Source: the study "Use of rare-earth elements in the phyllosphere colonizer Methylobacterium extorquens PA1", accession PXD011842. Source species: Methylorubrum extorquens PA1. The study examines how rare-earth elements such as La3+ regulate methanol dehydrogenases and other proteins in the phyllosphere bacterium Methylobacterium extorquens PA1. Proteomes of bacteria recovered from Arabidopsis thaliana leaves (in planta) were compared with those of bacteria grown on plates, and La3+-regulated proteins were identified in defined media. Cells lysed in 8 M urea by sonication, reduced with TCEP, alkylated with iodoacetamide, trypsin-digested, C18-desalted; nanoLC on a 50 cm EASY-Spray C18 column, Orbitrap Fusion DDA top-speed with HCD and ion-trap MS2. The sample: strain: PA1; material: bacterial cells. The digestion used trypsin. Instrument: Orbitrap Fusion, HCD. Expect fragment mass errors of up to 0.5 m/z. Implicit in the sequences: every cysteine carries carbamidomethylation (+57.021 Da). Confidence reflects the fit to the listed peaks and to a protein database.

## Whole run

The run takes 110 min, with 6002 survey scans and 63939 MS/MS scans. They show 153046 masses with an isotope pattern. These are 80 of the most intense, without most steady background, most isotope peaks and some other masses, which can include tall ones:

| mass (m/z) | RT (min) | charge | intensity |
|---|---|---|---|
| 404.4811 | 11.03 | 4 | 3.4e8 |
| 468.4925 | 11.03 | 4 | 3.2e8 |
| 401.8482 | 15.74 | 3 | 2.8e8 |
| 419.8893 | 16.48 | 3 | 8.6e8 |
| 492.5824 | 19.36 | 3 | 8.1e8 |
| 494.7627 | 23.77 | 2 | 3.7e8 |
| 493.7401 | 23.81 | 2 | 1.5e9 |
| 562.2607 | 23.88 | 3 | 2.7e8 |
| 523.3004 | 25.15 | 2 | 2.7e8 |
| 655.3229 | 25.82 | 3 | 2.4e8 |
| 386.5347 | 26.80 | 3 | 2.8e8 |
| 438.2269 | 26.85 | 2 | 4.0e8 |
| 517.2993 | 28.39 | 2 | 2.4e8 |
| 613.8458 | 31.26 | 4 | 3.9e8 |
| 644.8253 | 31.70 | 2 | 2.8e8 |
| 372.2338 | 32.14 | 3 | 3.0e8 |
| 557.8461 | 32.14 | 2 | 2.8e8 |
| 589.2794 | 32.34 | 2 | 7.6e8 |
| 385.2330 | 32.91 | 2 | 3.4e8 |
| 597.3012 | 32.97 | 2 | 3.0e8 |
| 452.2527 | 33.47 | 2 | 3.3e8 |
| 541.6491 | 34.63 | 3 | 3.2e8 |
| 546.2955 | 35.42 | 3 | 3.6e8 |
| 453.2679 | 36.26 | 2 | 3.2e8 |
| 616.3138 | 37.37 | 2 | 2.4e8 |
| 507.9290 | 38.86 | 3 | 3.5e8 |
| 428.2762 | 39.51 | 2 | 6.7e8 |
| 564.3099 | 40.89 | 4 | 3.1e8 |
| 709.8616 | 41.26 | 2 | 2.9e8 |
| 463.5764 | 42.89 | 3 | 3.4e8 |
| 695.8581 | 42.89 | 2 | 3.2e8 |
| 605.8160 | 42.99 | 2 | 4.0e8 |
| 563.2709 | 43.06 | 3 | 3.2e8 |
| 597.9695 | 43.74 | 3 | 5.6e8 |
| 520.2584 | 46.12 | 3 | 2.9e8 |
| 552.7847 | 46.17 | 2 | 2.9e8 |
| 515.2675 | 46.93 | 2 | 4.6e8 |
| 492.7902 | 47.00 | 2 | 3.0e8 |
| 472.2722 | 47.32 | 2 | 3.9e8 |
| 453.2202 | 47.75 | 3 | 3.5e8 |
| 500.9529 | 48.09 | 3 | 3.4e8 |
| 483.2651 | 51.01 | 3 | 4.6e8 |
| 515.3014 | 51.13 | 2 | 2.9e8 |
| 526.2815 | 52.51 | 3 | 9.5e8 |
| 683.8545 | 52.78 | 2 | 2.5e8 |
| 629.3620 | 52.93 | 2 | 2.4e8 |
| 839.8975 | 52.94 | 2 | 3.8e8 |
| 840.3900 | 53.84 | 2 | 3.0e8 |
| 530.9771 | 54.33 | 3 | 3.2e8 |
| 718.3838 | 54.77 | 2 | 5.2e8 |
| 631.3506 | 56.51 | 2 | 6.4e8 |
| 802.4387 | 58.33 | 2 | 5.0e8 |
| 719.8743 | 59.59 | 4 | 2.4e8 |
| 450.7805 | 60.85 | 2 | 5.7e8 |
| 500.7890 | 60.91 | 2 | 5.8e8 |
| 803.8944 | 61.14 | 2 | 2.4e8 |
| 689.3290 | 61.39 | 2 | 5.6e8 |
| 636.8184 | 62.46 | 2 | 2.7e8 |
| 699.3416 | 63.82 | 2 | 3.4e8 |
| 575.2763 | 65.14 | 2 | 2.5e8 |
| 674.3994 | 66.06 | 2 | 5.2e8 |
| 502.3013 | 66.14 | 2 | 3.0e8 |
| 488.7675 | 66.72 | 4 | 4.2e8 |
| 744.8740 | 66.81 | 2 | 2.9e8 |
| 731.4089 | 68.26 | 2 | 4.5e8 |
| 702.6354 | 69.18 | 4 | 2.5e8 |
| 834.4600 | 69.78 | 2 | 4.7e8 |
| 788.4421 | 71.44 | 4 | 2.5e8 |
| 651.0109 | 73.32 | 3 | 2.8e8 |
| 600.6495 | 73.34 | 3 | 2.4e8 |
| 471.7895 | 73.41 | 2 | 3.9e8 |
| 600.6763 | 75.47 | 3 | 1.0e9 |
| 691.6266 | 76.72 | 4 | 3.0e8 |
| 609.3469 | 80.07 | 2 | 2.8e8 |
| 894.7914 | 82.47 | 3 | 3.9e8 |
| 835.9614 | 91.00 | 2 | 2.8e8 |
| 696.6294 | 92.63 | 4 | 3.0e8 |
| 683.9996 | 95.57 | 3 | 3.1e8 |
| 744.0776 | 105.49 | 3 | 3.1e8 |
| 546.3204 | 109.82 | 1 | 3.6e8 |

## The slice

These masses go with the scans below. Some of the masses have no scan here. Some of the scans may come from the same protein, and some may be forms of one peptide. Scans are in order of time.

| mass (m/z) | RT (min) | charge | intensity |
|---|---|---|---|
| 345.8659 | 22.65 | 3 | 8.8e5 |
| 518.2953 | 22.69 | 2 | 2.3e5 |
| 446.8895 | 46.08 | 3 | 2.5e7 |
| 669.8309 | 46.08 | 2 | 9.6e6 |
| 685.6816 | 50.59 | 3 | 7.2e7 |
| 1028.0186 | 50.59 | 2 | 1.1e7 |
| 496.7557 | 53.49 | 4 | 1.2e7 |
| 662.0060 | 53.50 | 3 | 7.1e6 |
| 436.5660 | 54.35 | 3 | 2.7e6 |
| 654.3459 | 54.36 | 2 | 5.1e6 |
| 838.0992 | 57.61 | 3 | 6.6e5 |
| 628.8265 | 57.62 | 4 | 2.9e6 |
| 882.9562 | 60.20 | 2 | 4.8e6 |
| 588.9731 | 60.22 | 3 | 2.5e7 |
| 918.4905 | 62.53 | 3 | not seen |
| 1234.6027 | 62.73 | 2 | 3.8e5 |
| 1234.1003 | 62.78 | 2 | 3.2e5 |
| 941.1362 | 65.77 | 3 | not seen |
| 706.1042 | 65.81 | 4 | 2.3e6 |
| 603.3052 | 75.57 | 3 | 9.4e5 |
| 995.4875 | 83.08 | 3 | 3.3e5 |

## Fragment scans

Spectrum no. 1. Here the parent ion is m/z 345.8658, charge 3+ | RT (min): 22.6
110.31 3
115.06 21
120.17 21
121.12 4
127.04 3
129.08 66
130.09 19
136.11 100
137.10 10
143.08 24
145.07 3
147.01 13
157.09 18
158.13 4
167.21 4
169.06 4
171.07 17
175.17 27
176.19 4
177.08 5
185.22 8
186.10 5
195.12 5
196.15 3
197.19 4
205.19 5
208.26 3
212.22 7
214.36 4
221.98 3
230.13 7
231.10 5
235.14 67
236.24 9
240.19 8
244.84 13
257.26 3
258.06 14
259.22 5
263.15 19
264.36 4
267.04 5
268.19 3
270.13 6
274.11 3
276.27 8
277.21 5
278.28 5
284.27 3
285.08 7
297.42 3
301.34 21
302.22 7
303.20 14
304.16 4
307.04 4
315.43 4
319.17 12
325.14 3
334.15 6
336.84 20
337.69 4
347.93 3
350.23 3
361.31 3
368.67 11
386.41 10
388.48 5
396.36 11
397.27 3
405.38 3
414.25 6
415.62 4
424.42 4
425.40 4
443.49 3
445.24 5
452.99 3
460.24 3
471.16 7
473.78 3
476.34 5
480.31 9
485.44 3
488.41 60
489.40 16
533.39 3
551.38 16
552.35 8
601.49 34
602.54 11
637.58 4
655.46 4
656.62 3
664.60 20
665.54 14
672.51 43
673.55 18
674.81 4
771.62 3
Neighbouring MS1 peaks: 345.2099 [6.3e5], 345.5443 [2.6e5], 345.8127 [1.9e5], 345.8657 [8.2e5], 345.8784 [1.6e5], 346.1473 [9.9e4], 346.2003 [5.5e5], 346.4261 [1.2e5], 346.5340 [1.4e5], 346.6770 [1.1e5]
Annotated peaks:
  147.01 y1
  480.31 y4
  551.38 y5
  664.60 y6
  143.08 b2
  485.44 b5
  129.08 y1-H2O
  115.06 a2
  276.27 y2 or y5^2
  120.17 imm F
ID: AATKLAGFEK (90%)
Protein: Formate--tetrahydrofolate ligase (fhs, A9VZT0, Methylorubrum extorquens)

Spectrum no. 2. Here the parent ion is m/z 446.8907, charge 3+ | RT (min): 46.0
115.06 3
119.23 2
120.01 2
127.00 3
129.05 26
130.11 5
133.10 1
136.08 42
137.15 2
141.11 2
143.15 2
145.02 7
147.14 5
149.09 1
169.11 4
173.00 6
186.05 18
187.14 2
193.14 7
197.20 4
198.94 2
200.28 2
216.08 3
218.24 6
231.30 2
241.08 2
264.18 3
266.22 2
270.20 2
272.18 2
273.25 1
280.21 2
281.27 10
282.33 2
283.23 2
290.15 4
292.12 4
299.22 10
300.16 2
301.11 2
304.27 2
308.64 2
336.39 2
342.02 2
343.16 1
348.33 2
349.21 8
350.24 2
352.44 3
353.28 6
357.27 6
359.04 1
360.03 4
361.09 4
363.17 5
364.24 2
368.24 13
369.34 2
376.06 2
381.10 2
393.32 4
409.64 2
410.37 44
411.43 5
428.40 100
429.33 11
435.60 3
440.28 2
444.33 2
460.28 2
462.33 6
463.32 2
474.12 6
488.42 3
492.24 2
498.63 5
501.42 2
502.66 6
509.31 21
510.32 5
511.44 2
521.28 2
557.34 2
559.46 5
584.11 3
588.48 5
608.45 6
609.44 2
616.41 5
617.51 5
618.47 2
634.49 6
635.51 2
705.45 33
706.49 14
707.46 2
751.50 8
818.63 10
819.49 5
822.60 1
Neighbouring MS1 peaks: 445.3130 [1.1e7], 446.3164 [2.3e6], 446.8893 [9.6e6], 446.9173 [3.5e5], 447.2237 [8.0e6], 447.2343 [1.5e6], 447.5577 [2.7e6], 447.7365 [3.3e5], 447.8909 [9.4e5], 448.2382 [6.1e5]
Annotated peaks:
  147.14 y1
  218.24 y2
  349.21 y3
  509.31 y4
  608.45 y5
  705.45 y6
  353.28 y6^2
  818.63 y7
  173.00 b2
  393.32 b4
  634.49 b6
  129.05 y1-H2O
  136.08 imm Y
  350.24 y3 isotope
  510.32 y4 isotope
  609.44 y5 isotope
  635.51 b6 isotope
  706.49 y6 isotope
  819.49 y7 isotope
ID: DGYGKLPVCMAK (99%)
Protein: Formate--tetrahydrofolate ligase (fhs, A9VZT0, Methylorubrum extorquens)

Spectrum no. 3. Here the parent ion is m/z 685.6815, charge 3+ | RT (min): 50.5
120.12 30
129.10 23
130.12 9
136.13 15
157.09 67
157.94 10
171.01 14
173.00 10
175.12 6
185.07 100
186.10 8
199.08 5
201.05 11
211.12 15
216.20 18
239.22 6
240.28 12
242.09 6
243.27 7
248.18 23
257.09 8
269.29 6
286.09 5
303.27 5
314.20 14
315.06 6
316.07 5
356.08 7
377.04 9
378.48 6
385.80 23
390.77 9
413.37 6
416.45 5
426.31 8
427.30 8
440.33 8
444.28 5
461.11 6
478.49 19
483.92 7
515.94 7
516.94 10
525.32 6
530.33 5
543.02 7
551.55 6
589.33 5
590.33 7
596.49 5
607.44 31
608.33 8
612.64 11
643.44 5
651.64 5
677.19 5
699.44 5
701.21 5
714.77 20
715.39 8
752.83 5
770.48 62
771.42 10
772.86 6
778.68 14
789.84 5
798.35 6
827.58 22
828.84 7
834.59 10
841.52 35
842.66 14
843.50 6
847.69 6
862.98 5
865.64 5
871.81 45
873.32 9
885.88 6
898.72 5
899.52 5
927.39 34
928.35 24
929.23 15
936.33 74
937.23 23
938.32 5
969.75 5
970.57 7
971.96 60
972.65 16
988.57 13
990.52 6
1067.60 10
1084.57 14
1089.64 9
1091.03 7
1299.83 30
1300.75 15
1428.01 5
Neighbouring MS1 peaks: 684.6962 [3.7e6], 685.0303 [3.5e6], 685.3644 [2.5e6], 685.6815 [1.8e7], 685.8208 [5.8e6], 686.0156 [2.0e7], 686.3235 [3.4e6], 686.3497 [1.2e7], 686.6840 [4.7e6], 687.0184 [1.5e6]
Annotated peaks:
  248.18 y2
  478.49 y4
  607.44 y5
  770.48 y6
  385.80 y6^2
  841.52 y7
  988.57 y8
  1089.64 y9
  1299.83 y11
  1428.01 y12
  714.77 y12^2
  778.68 y13^2
  871.81 y15^2
  936.33 y16^2
  971.96 y17^2
  185.07 b2
  314.20 b3
  427.30 b8^2
  483.92 b9^2
  1067.60 b10
  643.44 b12^2
  129.10 y1-H2O
  589.33 y5-H2O
  590.33 y5-NH3
  970.57 y8-H2O
  157.09 a2
  120.12 imm F
  136.13 imm Y
  608.33 y5 isotope
  771.42 y6 isotope
  842.66 y7 isotope
  1300.75 y11 isotope
ID: LAEGEQKPLTFAYETETK (99%)
Protein: Formate--tetrahydrofolate ligase (fhs, A9VZT0, Methylorubrum extorquens)

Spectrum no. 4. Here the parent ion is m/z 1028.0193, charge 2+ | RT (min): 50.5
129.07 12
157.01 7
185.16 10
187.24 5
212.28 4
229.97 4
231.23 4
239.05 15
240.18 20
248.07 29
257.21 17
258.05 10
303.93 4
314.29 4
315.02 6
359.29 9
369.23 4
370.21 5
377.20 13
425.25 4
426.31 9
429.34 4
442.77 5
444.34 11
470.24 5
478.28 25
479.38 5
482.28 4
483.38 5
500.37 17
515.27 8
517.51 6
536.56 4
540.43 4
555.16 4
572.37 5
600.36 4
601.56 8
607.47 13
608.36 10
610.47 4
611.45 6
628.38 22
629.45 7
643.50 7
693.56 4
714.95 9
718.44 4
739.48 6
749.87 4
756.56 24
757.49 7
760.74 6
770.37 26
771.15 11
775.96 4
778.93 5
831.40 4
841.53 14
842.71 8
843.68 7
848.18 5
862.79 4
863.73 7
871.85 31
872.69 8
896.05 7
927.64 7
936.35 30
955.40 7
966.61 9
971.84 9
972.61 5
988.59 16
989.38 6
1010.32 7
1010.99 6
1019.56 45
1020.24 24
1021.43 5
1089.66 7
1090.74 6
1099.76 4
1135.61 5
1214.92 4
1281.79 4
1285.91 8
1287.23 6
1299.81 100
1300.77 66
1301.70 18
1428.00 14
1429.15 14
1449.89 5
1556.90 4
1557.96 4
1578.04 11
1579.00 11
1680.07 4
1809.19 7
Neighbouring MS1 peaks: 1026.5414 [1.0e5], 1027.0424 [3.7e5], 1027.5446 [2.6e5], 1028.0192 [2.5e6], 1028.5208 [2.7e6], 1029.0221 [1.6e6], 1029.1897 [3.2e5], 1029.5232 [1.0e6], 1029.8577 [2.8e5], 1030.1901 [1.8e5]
Same neutral mass as scan 3, in a different charge state and at about the same time. Shared peaks include that scan's y7, y8, y9, y11, y12, y15^2, y16^2 and y17^2.
Annotated peaks:
  248.07 y2
  377.20 y3
  478.28 y4
  607.47 y5
  770.37 y6
  841.53 y7
  988.59 y8
  1089.66 y9
  1299.81 y11
  1428.00 y12
  871.85 y15^2
  936.35 y16^2
  971.84 y17^2
  185.16 b2
  314.29 b3
  500.37 b5
  628.38 b6
  756.56 b7
  966.61 b9
  1214.92 b11
  1285.91 b12
  1578.04 b14
  129.07 y1-H2O
  231.23 y2-NH3
  359.29 y3-H2O
  1281.79 y11-H2O
  482.28 b5-H2O
  610.47 b6-H2O
  611.45 b6-NH3
  739.48 b7-NH3
  600.36 a6
  479.38 y4 isotope
  629.45 b6 isotope
  757.49 b7 isotope
  842.71 y7 isotope
  1090.74 y9 isotope
  1300.77 y11 isotope
  1429.15 y12 isotope
  1579.00 b14 isotope
ID: LAEGEQKPLTFAYETETK (99%)
Protein: Formate--tetrahydrofolate ligase (fhs, A9VZT0, Methylorubrum extorquens)

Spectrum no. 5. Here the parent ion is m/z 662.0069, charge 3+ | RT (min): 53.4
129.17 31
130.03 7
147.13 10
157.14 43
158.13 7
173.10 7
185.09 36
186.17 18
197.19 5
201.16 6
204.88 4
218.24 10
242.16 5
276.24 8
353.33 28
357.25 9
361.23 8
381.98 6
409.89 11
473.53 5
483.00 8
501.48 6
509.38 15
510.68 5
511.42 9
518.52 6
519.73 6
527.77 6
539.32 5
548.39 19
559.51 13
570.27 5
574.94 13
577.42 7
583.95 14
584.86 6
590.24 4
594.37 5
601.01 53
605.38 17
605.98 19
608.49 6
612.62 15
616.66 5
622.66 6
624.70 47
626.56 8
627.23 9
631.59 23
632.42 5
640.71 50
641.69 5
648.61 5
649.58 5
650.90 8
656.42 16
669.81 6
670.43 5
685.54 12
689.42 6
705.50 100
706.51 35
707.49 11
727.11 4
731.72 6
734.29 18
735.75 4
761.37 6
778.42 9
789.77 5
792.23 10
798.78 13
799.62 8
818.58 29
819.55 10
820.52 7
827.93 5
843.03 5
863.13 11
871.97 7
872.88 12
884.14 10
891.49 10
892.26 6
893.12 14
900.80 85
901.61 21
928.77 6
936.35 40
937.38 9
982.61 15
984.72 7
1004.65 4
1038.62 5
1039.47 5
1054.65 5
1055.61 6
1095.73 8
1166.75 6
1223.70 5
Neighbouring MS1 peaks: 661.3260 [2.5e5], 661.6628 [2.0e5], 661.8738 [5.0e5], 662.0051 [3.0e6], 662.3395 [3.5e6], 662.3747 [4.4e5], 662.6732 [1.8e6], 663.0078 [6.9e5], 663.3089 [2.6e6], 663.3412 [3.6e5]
Compared with scan 2, the neutral mass is about 645.35 Da heavier. Recurring here: scan 2's y1, y2, y4, y5, y6 and y6^2. Moved by the same mass: scan 2's b4 to 1038.62 (b10 here).
Annotated peaks:
  147.13 y1
  218.24 y2
  509.38 y4
  608.49 y5
  705.50 y6
  353.33 y6^2
  1223.70 y11
  612.62 y11^2
  734.29 y13^2
  798.78 y14^2
  871.97 y15^2
  900.80 y16^2
  601.01 y16^3
  936.35 y17^2
  624.70 y17^3
  518.52 b5
  1038.62 b10
  640.71 b12^2
  884.14 b16^2
  129.17 y1-H2O
  863.13 y15-H2O^2
  631.59 b12-H2O^2
  157.14 a2
  409.89 b8^2 or y7^2
  574.94 b11-H2O^2 or y10-H2O^2
  583.95 y10^2 or b11^2
  818.58 y7 or b8
  656.42 precursor-H2O^3
  706.51 y6 isotope
ID: LAGFEKDGYGKLPVCMAK (99%)
Protein: Formate--tetrahydrofolate ligase (fhs, A9VZT0, Methylorubrum extorquens)

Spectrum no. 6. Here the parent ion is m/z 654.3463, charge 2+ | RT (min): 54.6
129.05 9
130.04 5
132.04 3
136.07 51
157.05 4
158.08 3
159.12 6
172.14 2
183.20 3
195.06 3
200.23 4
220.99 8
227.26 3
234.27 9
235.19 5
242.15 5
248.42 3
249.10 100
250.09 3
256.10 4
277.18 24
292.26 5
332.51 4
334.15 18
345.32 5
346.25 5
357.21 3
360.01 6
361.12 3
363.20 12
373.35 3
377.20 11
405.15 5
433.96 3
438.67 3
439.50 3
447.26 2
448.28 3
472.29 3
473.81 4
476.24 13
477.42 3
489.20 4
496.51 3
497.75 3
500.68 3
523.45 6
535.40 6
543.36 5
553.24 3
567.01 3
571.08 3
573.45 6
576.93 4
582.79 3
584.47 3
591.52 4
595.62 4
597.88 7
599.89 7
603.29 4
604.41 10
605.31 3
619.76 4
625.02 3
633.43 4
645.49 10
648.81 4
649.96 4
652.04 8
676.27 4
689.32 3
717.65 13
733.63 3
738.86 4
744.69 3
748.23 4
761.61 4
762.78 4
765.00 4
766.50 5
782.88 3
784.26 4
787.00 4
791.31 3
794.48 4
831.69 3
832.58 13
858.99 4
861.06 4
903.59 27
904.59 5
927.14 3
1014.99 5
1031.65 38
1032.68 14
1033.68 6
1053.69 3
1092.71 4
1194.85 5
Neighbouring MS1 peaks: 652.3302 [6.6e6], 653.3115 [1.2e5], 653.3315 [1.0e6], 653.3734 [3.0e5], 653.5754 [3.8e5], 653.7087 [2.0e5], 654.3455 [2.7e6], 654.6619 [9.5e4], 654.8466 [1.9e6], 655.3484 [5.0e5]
Annotated peaks:
  234.27 y2
  363.20 y3
  604.41 y5
  717.65 y6
  903.59 y8
  1031.65 y10
  277.18 b2
  334.15 b3
  129.05 y1-H2O
  346.25 y3-NH3
  573.45 b6-H2O
  249.10 a2
  377.20 a4
  448.28 a5
  476.24 y4 or b5
  832.58 y7 or b8
  645.49 precursor-H2O^2
  136.07 imm Y
  605.31 y5 isotope
  904.59 y8 isotope
  1032.68 y10 isotope
ID: LYGAADIQIESK (99%)
Protein: Formate--tetrahydrofolate ligase (fhs, A9VZT0, Methylorubrum extorquens)

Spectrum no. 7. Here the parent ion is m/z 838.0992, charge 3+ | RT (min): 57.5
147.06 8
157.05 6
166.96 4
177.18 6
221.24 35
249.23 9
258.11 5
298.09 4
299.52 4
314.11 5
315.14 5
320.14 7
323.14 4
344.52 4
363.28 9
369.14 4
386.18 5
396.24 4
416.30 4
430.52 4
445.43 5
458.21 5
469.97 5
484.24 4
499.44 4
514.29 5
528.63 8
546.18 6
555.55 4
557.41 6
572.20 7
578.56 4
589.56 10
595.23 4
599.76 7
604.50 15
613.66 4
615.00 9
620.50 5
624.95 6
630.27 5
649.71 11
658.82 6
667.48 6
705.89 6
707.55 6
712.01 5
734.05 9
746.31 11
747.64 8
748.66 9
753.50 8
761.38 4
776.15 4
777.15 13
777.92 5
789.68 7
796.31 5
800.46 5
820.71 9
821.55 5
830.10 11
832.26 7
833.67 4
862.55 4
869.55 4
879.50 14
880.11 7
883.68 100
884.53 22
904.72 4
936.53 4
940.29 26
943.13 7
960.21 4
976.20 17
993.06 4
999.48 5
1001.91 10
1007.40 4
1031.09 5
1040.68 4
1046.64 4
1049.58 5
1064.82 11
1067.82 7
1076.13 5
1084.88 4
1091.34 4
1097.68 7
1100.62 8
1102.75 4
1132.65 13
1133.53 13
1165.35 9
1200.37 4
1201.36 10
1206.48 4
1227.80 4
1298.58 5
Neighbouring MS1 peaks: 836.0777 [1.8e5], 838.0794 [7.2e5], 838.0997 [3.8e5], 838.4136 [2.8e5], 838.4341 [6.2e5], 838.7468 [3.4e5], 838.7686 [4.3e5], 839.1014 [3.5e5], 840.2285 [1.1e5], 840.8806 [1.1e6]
Against scan 4, this peptide measures about 457.25 Da heavier. Moved by the same mass, divided by the ion's charge: scan 4's y5 to 1064.82 (y9 here), y6 to 1227.80 (y10 here), y17^2 to 1200.37 (y21^2 here).
Annotated peaks:
  147.06 y1
  363.28 y3
  604.50 y5
  1064.82 y9
  1227.80 y10
  649.71 y11^2
  943.13 y16^2
  734.05 y19^3
  777.15 y20^3
  1200.37 y21^2
  1067.82 b10
  904.72 b16^2
  1046.64 y9-H2O
ID: LAEGEQKPLTFAYETETKITDK (99%)
Protein: Formate--tetrahydrofolate ligase (fhs, A9VZT0, Methylorubrum extorquens)

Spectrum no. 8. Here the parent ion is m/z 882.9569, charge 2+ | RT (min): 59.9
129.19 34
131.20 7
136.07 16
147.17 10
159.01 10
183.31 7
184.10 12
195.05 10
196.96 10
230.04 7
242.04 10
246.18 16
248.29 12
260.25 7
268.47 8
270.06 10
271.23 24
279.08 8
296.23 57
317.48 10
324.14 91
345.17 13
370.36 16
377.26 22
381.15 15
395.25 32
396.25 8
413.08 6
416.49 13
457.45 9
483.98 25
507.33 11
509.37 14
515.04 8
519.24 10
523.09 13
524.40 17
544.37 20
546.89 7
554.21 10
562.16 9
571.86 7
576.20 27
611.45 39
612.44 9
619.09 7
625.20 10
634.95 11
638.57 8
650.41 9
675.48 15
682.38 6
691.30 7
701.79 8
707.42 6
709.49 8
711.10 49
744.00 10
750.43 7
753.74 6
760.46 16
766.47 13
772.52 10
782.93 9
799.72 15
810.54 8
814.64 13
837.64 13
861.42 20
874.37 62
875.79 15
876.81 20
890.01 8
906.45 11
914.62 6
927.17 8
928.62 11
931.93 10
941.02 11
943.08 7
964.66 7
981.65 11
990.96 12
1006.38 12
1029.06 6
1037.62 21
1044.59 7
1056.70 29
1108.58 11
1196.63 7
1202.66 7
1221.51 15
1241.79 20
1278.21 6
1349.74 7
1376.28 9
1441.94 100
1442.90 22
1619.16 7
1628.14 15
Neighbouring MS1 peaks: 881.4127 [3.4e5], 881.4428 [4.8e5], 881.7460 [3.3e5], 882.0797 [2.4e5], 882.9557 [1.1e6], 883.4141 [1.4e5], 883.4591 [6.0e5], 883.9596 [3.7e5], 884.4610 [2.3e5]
Annotated peaks:
  147.17 y1
  246.18 y2
  345.17 y3
  416.49 y4
  544.37 y5
  799.72 y8
  928.62 y9
  1056.70 y11
  1241.79 y14
  1441.94 y16
  1628.14 y17
  814.64 y17^2
  324.14 b2
  395.25 b3
  524.40 b4
  638.57 b6
  709.49 b7
  766.47 b8
  483.98 b10^2
  1037.62 b11
  1221.51 b13
  611.45 b13^2
  1349.74 b14
  711.10 b15^2
  129.19 y1-H2O
  981.65 y10-H2O
  377.26 b3-H2O
  691.30 b7-H2O
  296.23 a2
  874.37 precursor-H2O^2
  159.01 imm W
  396.25 b3 isotope
  1442.90 y16 isotope
ID: HWAEGGAGAEALAQAVVK (99%)
Protein: Formate--tetrahydrofolate ligase (fhs, A9VZT0, Methylorubrum extorquens)

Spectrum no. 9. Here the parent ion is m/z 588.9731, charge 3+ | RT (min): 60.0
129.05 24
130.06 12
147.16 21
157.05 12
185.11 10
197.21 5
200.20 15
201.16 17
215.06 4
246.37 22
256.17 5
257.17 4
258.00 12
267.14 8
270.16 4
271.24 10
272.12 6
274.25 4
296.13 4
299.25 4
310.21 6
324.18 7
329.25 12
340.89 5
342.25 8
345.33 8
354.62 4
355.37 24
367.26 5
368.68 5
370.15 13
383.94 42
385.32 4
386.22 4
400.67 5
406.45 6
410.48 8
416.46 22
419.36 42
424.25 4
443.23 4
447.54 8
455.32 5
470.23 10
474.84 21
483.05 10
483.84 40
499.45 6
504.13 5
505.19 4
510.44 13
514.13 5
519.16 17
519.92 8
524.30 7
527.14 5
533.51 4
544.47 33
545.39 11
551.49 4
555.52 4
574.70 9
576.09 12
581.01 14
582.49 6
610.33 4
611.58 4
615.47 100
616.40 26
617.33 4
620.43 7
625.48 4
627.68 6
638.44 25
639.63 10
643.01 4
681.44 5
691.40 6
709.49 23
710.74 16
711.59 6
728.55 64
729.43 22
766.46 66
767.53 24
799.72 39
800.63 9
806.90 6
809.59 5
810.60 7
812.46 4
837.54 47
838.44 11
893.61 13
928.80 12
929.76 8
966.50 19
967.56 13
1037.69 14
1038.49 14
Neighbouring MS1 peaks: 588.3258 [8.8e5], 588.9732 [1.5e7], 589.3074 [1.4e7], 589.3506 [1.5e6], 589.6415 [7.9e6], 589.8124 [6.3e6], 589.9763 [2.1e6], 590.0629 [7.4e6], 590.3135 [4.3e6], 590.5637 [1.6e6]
Same neutral mass as scan 8, in a different charge state and at about the same time. Shared peaks include scan 8's b13^2, y1, y2, y3, y4, y5, y8 and y9.
Annotated peaks:
  147.16 y1
  246.37 y2
  345.33 y3
  416.46 y4
  544.47 y5
  615.47 y6
  728.55 y7
  799.72 y8
  928.80 y9
  524.30 b4
  638.44 b6
  709.49 b7
  355.37 b7^2
  766.46 b8
  383.94 b8^2
  837.54 b9
  419.36 b9^2
  966.50 b10
  483.84 b10^2
  1037.69 b11
  576.09 b12^2
  611.58 b13^2
  620.43 b6-H2O
  691.40 b7-H2O
  410.48 b9-H2O^2
  474.84 b10-H2O^2
  510.44 b11-H2O^2
  367.26 a3
  545.39 y5 isotope
  616.40 y6 isotope
  639.63 b6 isotope
  729.43 y7 isotope
  767.53 b8 isotope
  800.63 y8 isotope
  838.44 b9 isotope
  929.76 y9 isotope
  967.56 b10 isotope
ID: HWAEGGAGAEALAQAVVK (99%)
Protein: Formate--tetrahydrofolate ligase (fhs, A9VZT0, Methylorubrum extorquens)

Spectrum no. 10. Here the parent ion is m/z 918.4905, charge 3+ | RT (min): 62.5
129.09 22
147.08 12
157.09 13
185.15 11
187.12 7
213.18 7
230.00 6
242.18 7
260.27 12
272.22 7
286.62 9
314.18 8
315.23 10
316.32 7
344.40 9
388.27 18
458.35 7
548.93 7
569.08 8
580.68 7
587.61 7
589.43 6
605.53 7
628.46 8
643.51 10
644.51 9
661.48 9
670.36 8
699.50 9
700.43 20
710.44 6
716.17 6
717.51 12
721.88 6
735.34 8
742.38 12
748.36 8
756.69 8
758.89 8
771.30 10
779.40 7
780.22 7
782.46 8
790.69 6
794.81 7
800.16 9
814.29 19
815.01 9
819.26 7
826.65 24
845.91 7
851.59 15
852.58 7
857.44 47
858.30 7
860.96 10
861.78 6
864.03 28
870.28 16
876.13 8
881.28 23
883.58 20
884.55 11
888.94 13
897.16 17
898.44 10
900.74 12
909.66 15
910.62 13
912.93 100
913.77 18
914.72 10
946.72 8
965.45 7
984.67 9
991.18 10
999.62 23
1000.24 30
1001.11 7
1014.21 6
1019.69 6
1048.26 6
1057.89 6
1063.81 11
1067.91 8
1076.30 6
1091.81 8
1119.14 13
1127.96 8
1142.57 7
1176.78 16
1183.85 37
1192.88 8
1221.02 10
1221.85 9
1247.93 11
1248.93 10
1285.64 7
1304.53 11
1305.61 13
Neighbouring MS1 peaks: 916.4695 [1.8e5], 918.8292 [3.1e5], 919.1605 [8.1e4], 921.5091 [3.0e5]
Relative to scan 7, the neutral mass is about 241.17 Da heavier. Recurring here: scan 7's y1. Shifted by that mass, divided by the ion's charge: that scan's y9 to 1305.61 (y11 here), y16^2 to 1063.81 (y18^2 here), y19^3 to 814.29 (y21^3 here), y20^3 to 857.44 (y22^3 here).
Annotated peaks:
  147.08 y1
  260.27 y2
  388.27 y3
  717.51 y6
  946.72 y8
  1176.78 y10
  1305.61 y11
  735.34 y12^2
  999.62 y17^2
  1063.81 y18^2
  1127.96 y19^2
  1221.02 y21^2
  814.29 y21^3
  857.44 y22^3
  185.15 b2
  314.18 b3
  1285.64 b12
  643.51 b12^2
  1183.85 b21^2
  1247.93 b22^2
  1304.53 b23^2
  129.09 y1-H2O
  242.18 y2-H2O
  699.50 y6-H2O
  700.43 y6-NH3
  157.09 a2
ID: LAEGEQKPLTFAYETETKITDKIK (99%)
Protein: Formate--tetrahydrofolate ligase (fhs, A9VZT0, Methylorubrum extorquens)

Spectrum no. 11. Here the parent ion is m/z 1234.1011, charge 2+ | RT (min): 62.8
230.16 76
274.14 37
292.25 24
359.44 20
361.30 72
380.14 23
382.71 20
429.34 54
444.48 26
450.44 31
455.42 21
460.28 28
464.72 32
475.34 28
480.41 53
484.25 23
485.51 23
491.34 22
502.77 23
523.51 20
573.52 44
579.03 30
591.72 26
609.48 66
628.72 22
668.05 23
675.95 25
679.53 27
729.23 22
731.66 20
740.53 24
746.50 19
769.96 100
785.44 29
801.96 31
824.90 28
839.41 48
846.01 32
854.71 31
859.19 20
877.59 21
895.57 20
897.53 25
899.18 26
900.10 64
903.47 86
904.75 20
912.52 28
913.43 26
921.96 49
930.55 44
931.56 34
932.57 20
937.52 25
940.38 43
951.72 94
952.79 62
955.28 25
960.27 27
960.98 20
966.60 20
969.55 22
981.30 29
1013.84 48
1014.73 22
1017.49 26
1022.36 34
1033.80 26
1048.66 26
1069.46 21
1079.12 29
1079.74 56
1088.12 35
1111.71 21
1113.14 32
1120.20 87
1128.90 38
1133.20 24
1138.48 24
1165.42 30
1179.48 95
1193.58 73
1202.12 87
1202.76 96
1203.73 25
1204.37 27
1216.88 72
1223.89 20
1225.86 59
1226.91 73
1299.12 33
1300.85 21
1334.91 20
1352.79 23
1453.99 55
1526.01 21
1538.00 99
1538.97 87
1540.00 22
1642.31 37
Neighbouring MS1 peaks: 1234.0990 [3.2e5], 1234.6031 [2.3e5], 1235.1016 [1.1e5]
Annotated peaks:
  361.30 y3
  573.52 y5
  854.71 y8
  951.72 y9
  1079.74 y11
  1226.91 y12
  1538.00 y15
  877.59 y17^2
  230.16 b2
  480.41 b4
  930.55 b8
  609.48 b5-H2O
  912.52 b8-H2O
  1111.71 b10-NH3
  952.79 y9 isotope
  1538.97 y15 isotope
ID: TQYSFSTDPTLM[Oxidation]GAPSGHLVSVR (99%)
Protein: Formate--tetrahydrofolate ligase (fhs, A9VZT0, Methylorubrum extorquens)

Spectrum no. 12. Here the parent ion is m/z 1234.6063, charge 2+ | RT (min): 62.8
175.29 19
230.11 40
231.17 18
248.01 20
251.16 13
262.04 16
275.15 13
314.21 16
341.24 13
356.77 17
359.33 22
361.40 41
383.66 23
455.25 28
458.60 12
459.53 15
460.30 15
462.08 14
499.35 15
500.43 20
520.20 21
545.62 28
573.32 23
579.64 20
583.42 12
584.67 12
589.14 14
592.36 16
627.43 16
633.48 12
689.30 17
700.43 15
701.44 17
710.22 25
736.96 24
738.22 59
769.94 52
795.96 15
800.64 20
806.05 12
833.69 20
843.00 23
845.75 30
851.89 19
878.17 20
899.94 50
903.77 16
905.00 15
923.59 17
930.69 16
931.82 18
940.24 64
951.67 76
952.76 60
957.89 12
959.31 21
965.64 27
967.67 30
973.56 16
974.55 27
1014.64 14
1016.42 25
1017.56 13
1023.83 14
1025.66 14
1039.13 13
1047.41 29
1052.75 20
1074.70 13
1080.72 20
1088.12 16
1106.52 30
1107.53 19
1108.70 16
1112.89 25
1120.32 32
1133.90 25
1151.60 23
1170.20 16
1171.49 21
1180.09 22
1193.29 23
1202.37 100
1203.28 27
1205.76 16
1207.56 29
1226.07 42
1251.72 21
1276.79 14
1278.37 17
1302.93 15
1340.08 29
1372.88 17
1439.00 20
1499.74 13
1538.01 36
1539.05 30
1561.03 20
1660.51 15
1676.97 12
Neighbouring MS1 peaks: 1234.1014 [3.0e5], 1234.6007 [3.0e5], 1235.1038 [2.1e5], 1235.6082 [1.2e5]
Annotated peaks:
  175.29 y1
  361.40 y3
  951.67 y9
  1538.01 y15
  230.11 b2
  627.43 b5
  1499.74 b14-NH3
  1226.07 precursor-NH3^2
  1539.05 y15 isotope
ID: TQYSFSTDPTLM[Oxidation]GAPSGHLVSVR picked at isotope +1 (60%)
Protein: Formate--tetrahydrofolate ligase (fhs, A9VZT0, Methylorubrum extorquens), if the peptide is right

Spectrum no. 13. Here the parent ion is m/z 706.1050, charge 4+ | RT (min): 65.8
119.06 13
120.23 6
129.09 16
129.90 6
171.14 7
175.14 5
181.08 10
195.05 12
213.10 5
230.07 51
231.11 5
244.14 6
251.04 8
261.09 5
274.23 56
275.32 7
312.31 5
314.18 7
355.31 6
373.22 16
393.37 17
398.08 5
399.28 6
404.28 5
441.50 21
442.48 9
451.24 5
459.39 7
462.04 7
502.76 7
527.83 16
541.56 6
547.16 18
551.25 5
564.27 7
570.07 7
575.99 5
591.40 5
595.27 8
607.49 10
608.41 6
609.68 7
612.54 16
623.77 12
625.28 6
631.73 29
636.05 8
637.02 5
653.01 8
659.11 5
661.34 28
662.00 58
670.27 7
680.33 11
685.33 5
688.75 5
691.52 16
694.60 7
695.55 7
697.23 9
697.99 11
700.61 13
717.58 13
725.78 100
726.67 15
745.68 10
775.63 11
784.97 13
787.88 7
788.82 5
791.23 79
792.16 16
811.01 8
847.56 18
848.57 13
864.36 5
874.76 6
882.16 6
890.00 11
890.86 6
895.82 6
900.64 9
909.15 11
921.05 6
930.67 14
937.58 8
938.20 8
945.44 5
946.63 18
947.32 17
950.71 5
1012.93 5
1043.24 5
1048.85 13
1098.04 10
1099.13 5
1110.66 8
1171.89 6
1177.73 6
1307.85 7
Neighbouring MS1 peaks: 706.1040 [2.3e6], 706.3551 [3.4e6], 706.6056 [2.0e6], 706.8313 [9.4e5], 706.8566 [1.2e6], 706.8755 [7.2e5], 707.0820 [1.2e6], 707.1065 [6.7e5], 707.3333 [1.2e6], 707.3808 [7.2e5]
Annotated peaks:
  175.14 y1
  274.23 y2
  725.78 y14^2
  791.23 y15^2
  527.83 y15^3
  847.56 y16^2
  946.63 y18^2
  631.73 y18^3
  1098.04 y21^2
  1171.89 y22^2
  230.07 b2
  393.37 b3
  930.67 b8
  1110.66 b10-H2O
  697.23 y13^2 or b6-NH3
ID: TQYSFSTDPTLMGAPSGHLVSVRDVR (99%)
Protein: Formate--tetrahydrofolate ligase (fhs, A9VZT0, Methylorubrum extorquens)

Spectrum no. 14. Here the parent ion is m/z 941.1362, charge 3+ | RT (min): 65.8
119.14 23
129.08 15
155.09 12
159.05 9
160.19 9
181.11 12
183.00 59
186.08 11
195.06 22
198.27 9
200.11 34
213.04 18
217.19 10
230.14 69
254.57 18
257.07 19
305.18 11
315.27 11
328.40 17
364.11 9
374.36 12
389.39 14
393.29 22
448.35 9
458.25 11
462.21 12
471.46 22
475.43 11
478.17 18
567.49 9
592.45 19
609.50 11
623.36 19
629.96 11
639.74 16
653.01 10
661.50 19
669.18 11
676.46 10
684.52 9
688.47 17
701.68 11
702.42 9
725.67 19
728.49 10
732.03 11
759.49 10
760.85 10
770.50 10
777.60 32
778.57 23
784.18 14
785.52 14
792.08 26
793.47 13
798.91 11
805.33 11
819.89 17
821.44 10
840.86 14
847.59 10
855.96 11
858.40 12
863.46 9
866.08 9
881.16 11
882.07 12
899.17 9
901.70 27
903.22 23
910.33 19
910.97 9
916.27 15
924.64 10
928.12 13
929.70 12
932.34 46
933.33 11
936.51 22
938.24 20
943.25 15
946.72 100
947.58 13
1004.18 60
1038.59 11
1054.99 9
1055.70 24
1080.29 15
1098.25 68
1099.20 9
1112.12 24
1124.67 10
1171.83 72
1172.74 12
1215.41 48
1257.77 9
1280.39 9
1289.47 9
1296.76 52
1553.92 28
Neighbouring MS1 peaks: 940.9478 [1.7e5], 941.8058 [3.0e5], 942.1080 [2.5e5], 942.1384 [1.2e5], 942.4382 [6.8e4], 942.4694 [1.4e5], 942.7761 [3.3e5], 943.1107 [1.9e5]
The same neutral mass as scan 13, at another charge and at about the same time. The peaks in common include that scan's b2, b3, y14^2, y16^2, y18^2, y21^2 and y22^2.
Annotated peaks:
  389.39 y3
  661.50 y12^2
  725.67 y14^2
  847.59 y16^2
  946.72 y18^2
  1004.18 y19^2
  1098.25 y21^2
  1171.83 y22^2
  1215.41 y23^2
  1296.76 y24^2
  230.14 b2
  393.29 b3
  213.04 b2-NH3
  462.21 b4-H2O
ID: TQYSFSTDPTLMGAPSGHLVSVRDVR (99%)
Protein: Formate--tetrahydrofolate ligase (fhs, A9VZT0, Methylorubrum extorquens)

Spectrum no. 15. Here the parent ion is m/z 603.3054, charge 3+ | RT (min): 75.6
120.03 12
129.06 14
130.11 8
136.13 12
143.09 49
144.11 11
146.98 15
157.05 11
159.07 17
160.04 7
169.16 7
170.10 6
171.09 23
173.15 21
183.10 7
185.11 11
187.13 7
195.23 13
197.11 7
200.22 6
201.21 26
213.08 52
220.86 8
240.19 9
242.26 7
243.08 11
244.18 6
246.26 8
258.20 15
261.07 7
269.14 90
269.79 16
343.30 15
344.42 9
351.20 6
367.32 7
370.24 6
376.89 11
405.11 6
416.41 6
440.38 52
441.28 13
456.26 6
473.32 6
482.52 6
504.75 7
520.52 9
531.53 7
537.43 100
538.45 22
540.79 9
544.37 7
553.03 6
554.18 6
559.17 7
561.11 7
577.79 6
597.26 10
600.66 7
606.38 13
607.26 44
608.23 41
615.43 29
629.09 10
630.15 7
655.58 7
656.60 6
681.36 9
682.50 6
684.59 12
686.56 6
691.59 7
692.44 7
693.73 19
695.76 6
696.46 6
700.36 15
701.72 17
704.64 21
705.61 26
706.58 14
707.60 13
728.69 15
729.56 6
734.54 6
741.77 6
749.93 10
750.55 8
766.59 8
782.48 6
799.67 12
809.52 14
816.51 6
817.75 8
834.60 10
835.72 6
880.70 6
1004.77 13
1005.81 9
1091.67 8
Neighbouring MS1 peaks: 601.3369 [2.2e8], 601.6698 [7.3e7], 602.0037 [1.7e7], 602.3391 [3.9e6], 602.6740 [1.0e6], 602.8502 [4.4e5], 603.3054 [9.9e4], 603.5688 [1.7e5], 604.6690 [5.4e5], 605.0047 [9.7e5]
Annotated peaks: no assignments
ID: unknown

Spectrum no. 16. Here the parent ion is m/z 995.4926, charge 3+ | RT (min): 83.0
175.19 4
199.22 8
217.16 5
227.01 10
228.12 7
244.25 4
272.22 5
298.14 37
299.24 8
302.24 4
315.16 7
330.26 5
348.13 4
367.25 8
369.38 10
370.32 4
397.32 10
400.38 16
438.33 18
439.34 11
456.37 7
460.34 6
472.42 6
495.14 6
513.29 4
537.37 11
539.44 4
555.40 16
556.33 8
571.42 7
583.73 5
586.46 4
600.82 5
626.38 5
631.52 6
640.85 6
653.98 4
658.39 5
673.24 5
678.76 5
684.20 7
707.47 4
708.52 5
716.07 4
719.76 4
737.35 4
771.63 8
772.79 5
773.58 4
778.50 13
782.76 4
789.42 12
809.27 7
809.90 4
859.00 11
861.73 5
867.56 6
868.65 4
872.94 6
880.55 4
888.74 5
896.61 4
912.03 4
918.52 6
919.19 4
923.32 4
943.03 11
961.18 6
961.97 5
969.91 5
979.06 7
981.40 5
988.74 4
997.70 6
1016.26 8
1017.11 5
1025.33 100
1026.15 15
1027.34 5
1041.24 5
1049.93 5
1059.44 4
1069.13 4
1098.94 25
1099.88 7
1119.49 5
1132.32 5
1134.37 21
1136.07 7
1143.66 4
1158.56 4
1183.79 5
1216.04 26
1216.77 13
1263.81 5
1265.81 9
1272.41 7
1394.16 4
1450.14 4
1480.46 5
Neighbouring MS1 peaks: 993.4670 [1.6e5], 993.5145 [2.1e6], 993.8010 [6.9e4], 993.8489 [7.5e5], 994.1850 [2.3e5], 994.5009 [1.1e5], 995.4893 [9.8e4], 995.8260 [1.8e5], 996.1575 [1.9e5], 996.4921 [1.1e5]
Annotated peaks:
  175.19 y1
  400.38 y4
  513.29 y5
  707.47 y7
  778.50 y8
  1263.81 y12
  1025.33 y20^2
  1098.94 y21^2
  1134.37 y22^2
  1216.04 y23^2
  943.03 y27^3
  456.37 b5
  555.40 b6
  789.42 b8
  367.25 b4-H2O
  438.33 b5-H2O
  537.37 b6-H2O
  771.63 b8-H2O
  1143.66 b12-H2O
  556.33 b6 isotope
  772.79 b8-H2O isotope
ID: SAPEAVYAFPGATCISVNEEIAHGIPGAR (99%)
Protein: Methionine aminopeptidase (map, A0A1P8QJ26, Methylorubrum extorquens)

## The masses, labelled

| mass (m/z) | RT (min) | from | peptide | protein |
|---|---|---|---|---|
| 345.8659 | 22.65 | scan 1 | AATKLAGFEK | fhs |
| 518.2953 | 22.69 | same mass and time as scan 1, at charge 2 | AATKLAGFEK | fhs |
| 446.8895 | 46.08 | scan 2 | DGYGKLPVCMAK | fhs |
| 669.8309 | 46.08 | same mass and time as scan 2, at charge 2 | DGYGKLPVCMAK | fhs |
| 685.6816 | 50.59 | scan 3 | LAEGEQKPLTFAYETETK | fhs |
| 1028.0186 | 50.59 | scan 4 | LAEGEQKPLTFAYETETK | fhs |
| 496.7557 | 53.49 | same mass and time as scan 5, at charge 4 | LAGFEKDGYGKLPVCMAK | fhs |
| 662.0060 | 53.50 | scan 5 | LAGFEKDGYGKLPVCMAK | fhs |
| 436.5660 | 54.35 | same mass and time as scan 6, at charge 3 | LYGAADIQIESK | fhs |
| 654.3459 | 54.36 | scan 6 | LYGAADIQIESK | fhs |
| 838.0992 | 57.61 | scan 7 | LAEGEQKPLTFAYETETKITDK | fhs |
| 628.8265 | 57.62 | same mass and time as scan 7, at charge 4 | LAEGEQKPLTFAYETETKITDK | fhs |
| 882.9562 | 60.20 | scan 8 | HWAEGGAGAEALAQAVVK | fhs |
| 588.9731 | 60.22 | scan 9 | HWAEGGAGAEALAQAVVK | fhs |
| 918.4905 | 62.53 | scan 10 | LAEGEQKPLTFAYETETKITDKIK | fhs |
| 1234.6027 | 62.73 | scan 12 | TQYSFSTDPTLM[Oxidation]GAPSGHLVSVR picked at isotope +1 (uncertain) | fhs, if the peptide is right |
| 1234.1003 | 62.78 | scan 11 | TQYSFSTDPTLM[Oxidation]GAPSGHLVSVR | fhs |
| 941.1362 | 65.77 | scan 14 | TQYSFSTDPTLMGAPSGHLVSVRDVR | fhs |
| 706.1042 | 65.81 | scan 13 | TQYSFSTDPTLMGAPSGHLVSVRDVR | fhs |
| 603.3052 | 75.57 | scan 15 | unassigned | - |
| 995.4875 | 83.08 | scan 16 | SAPEAVYAFPGATCISVNEEIAHGIPGAR | map |

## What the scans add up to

- Scans 1, 2, 3, 4, 5, 6, 7, 8, 9, 10, 11, 13 and 14: 10 peptides of Formate--tetrahydrofolate ligase (fhs, A9VZT0, Methylorubrum extorquens). These scans cover residues 409-450 and 456-515 of its 557 residues. Scan 12 may belong here too.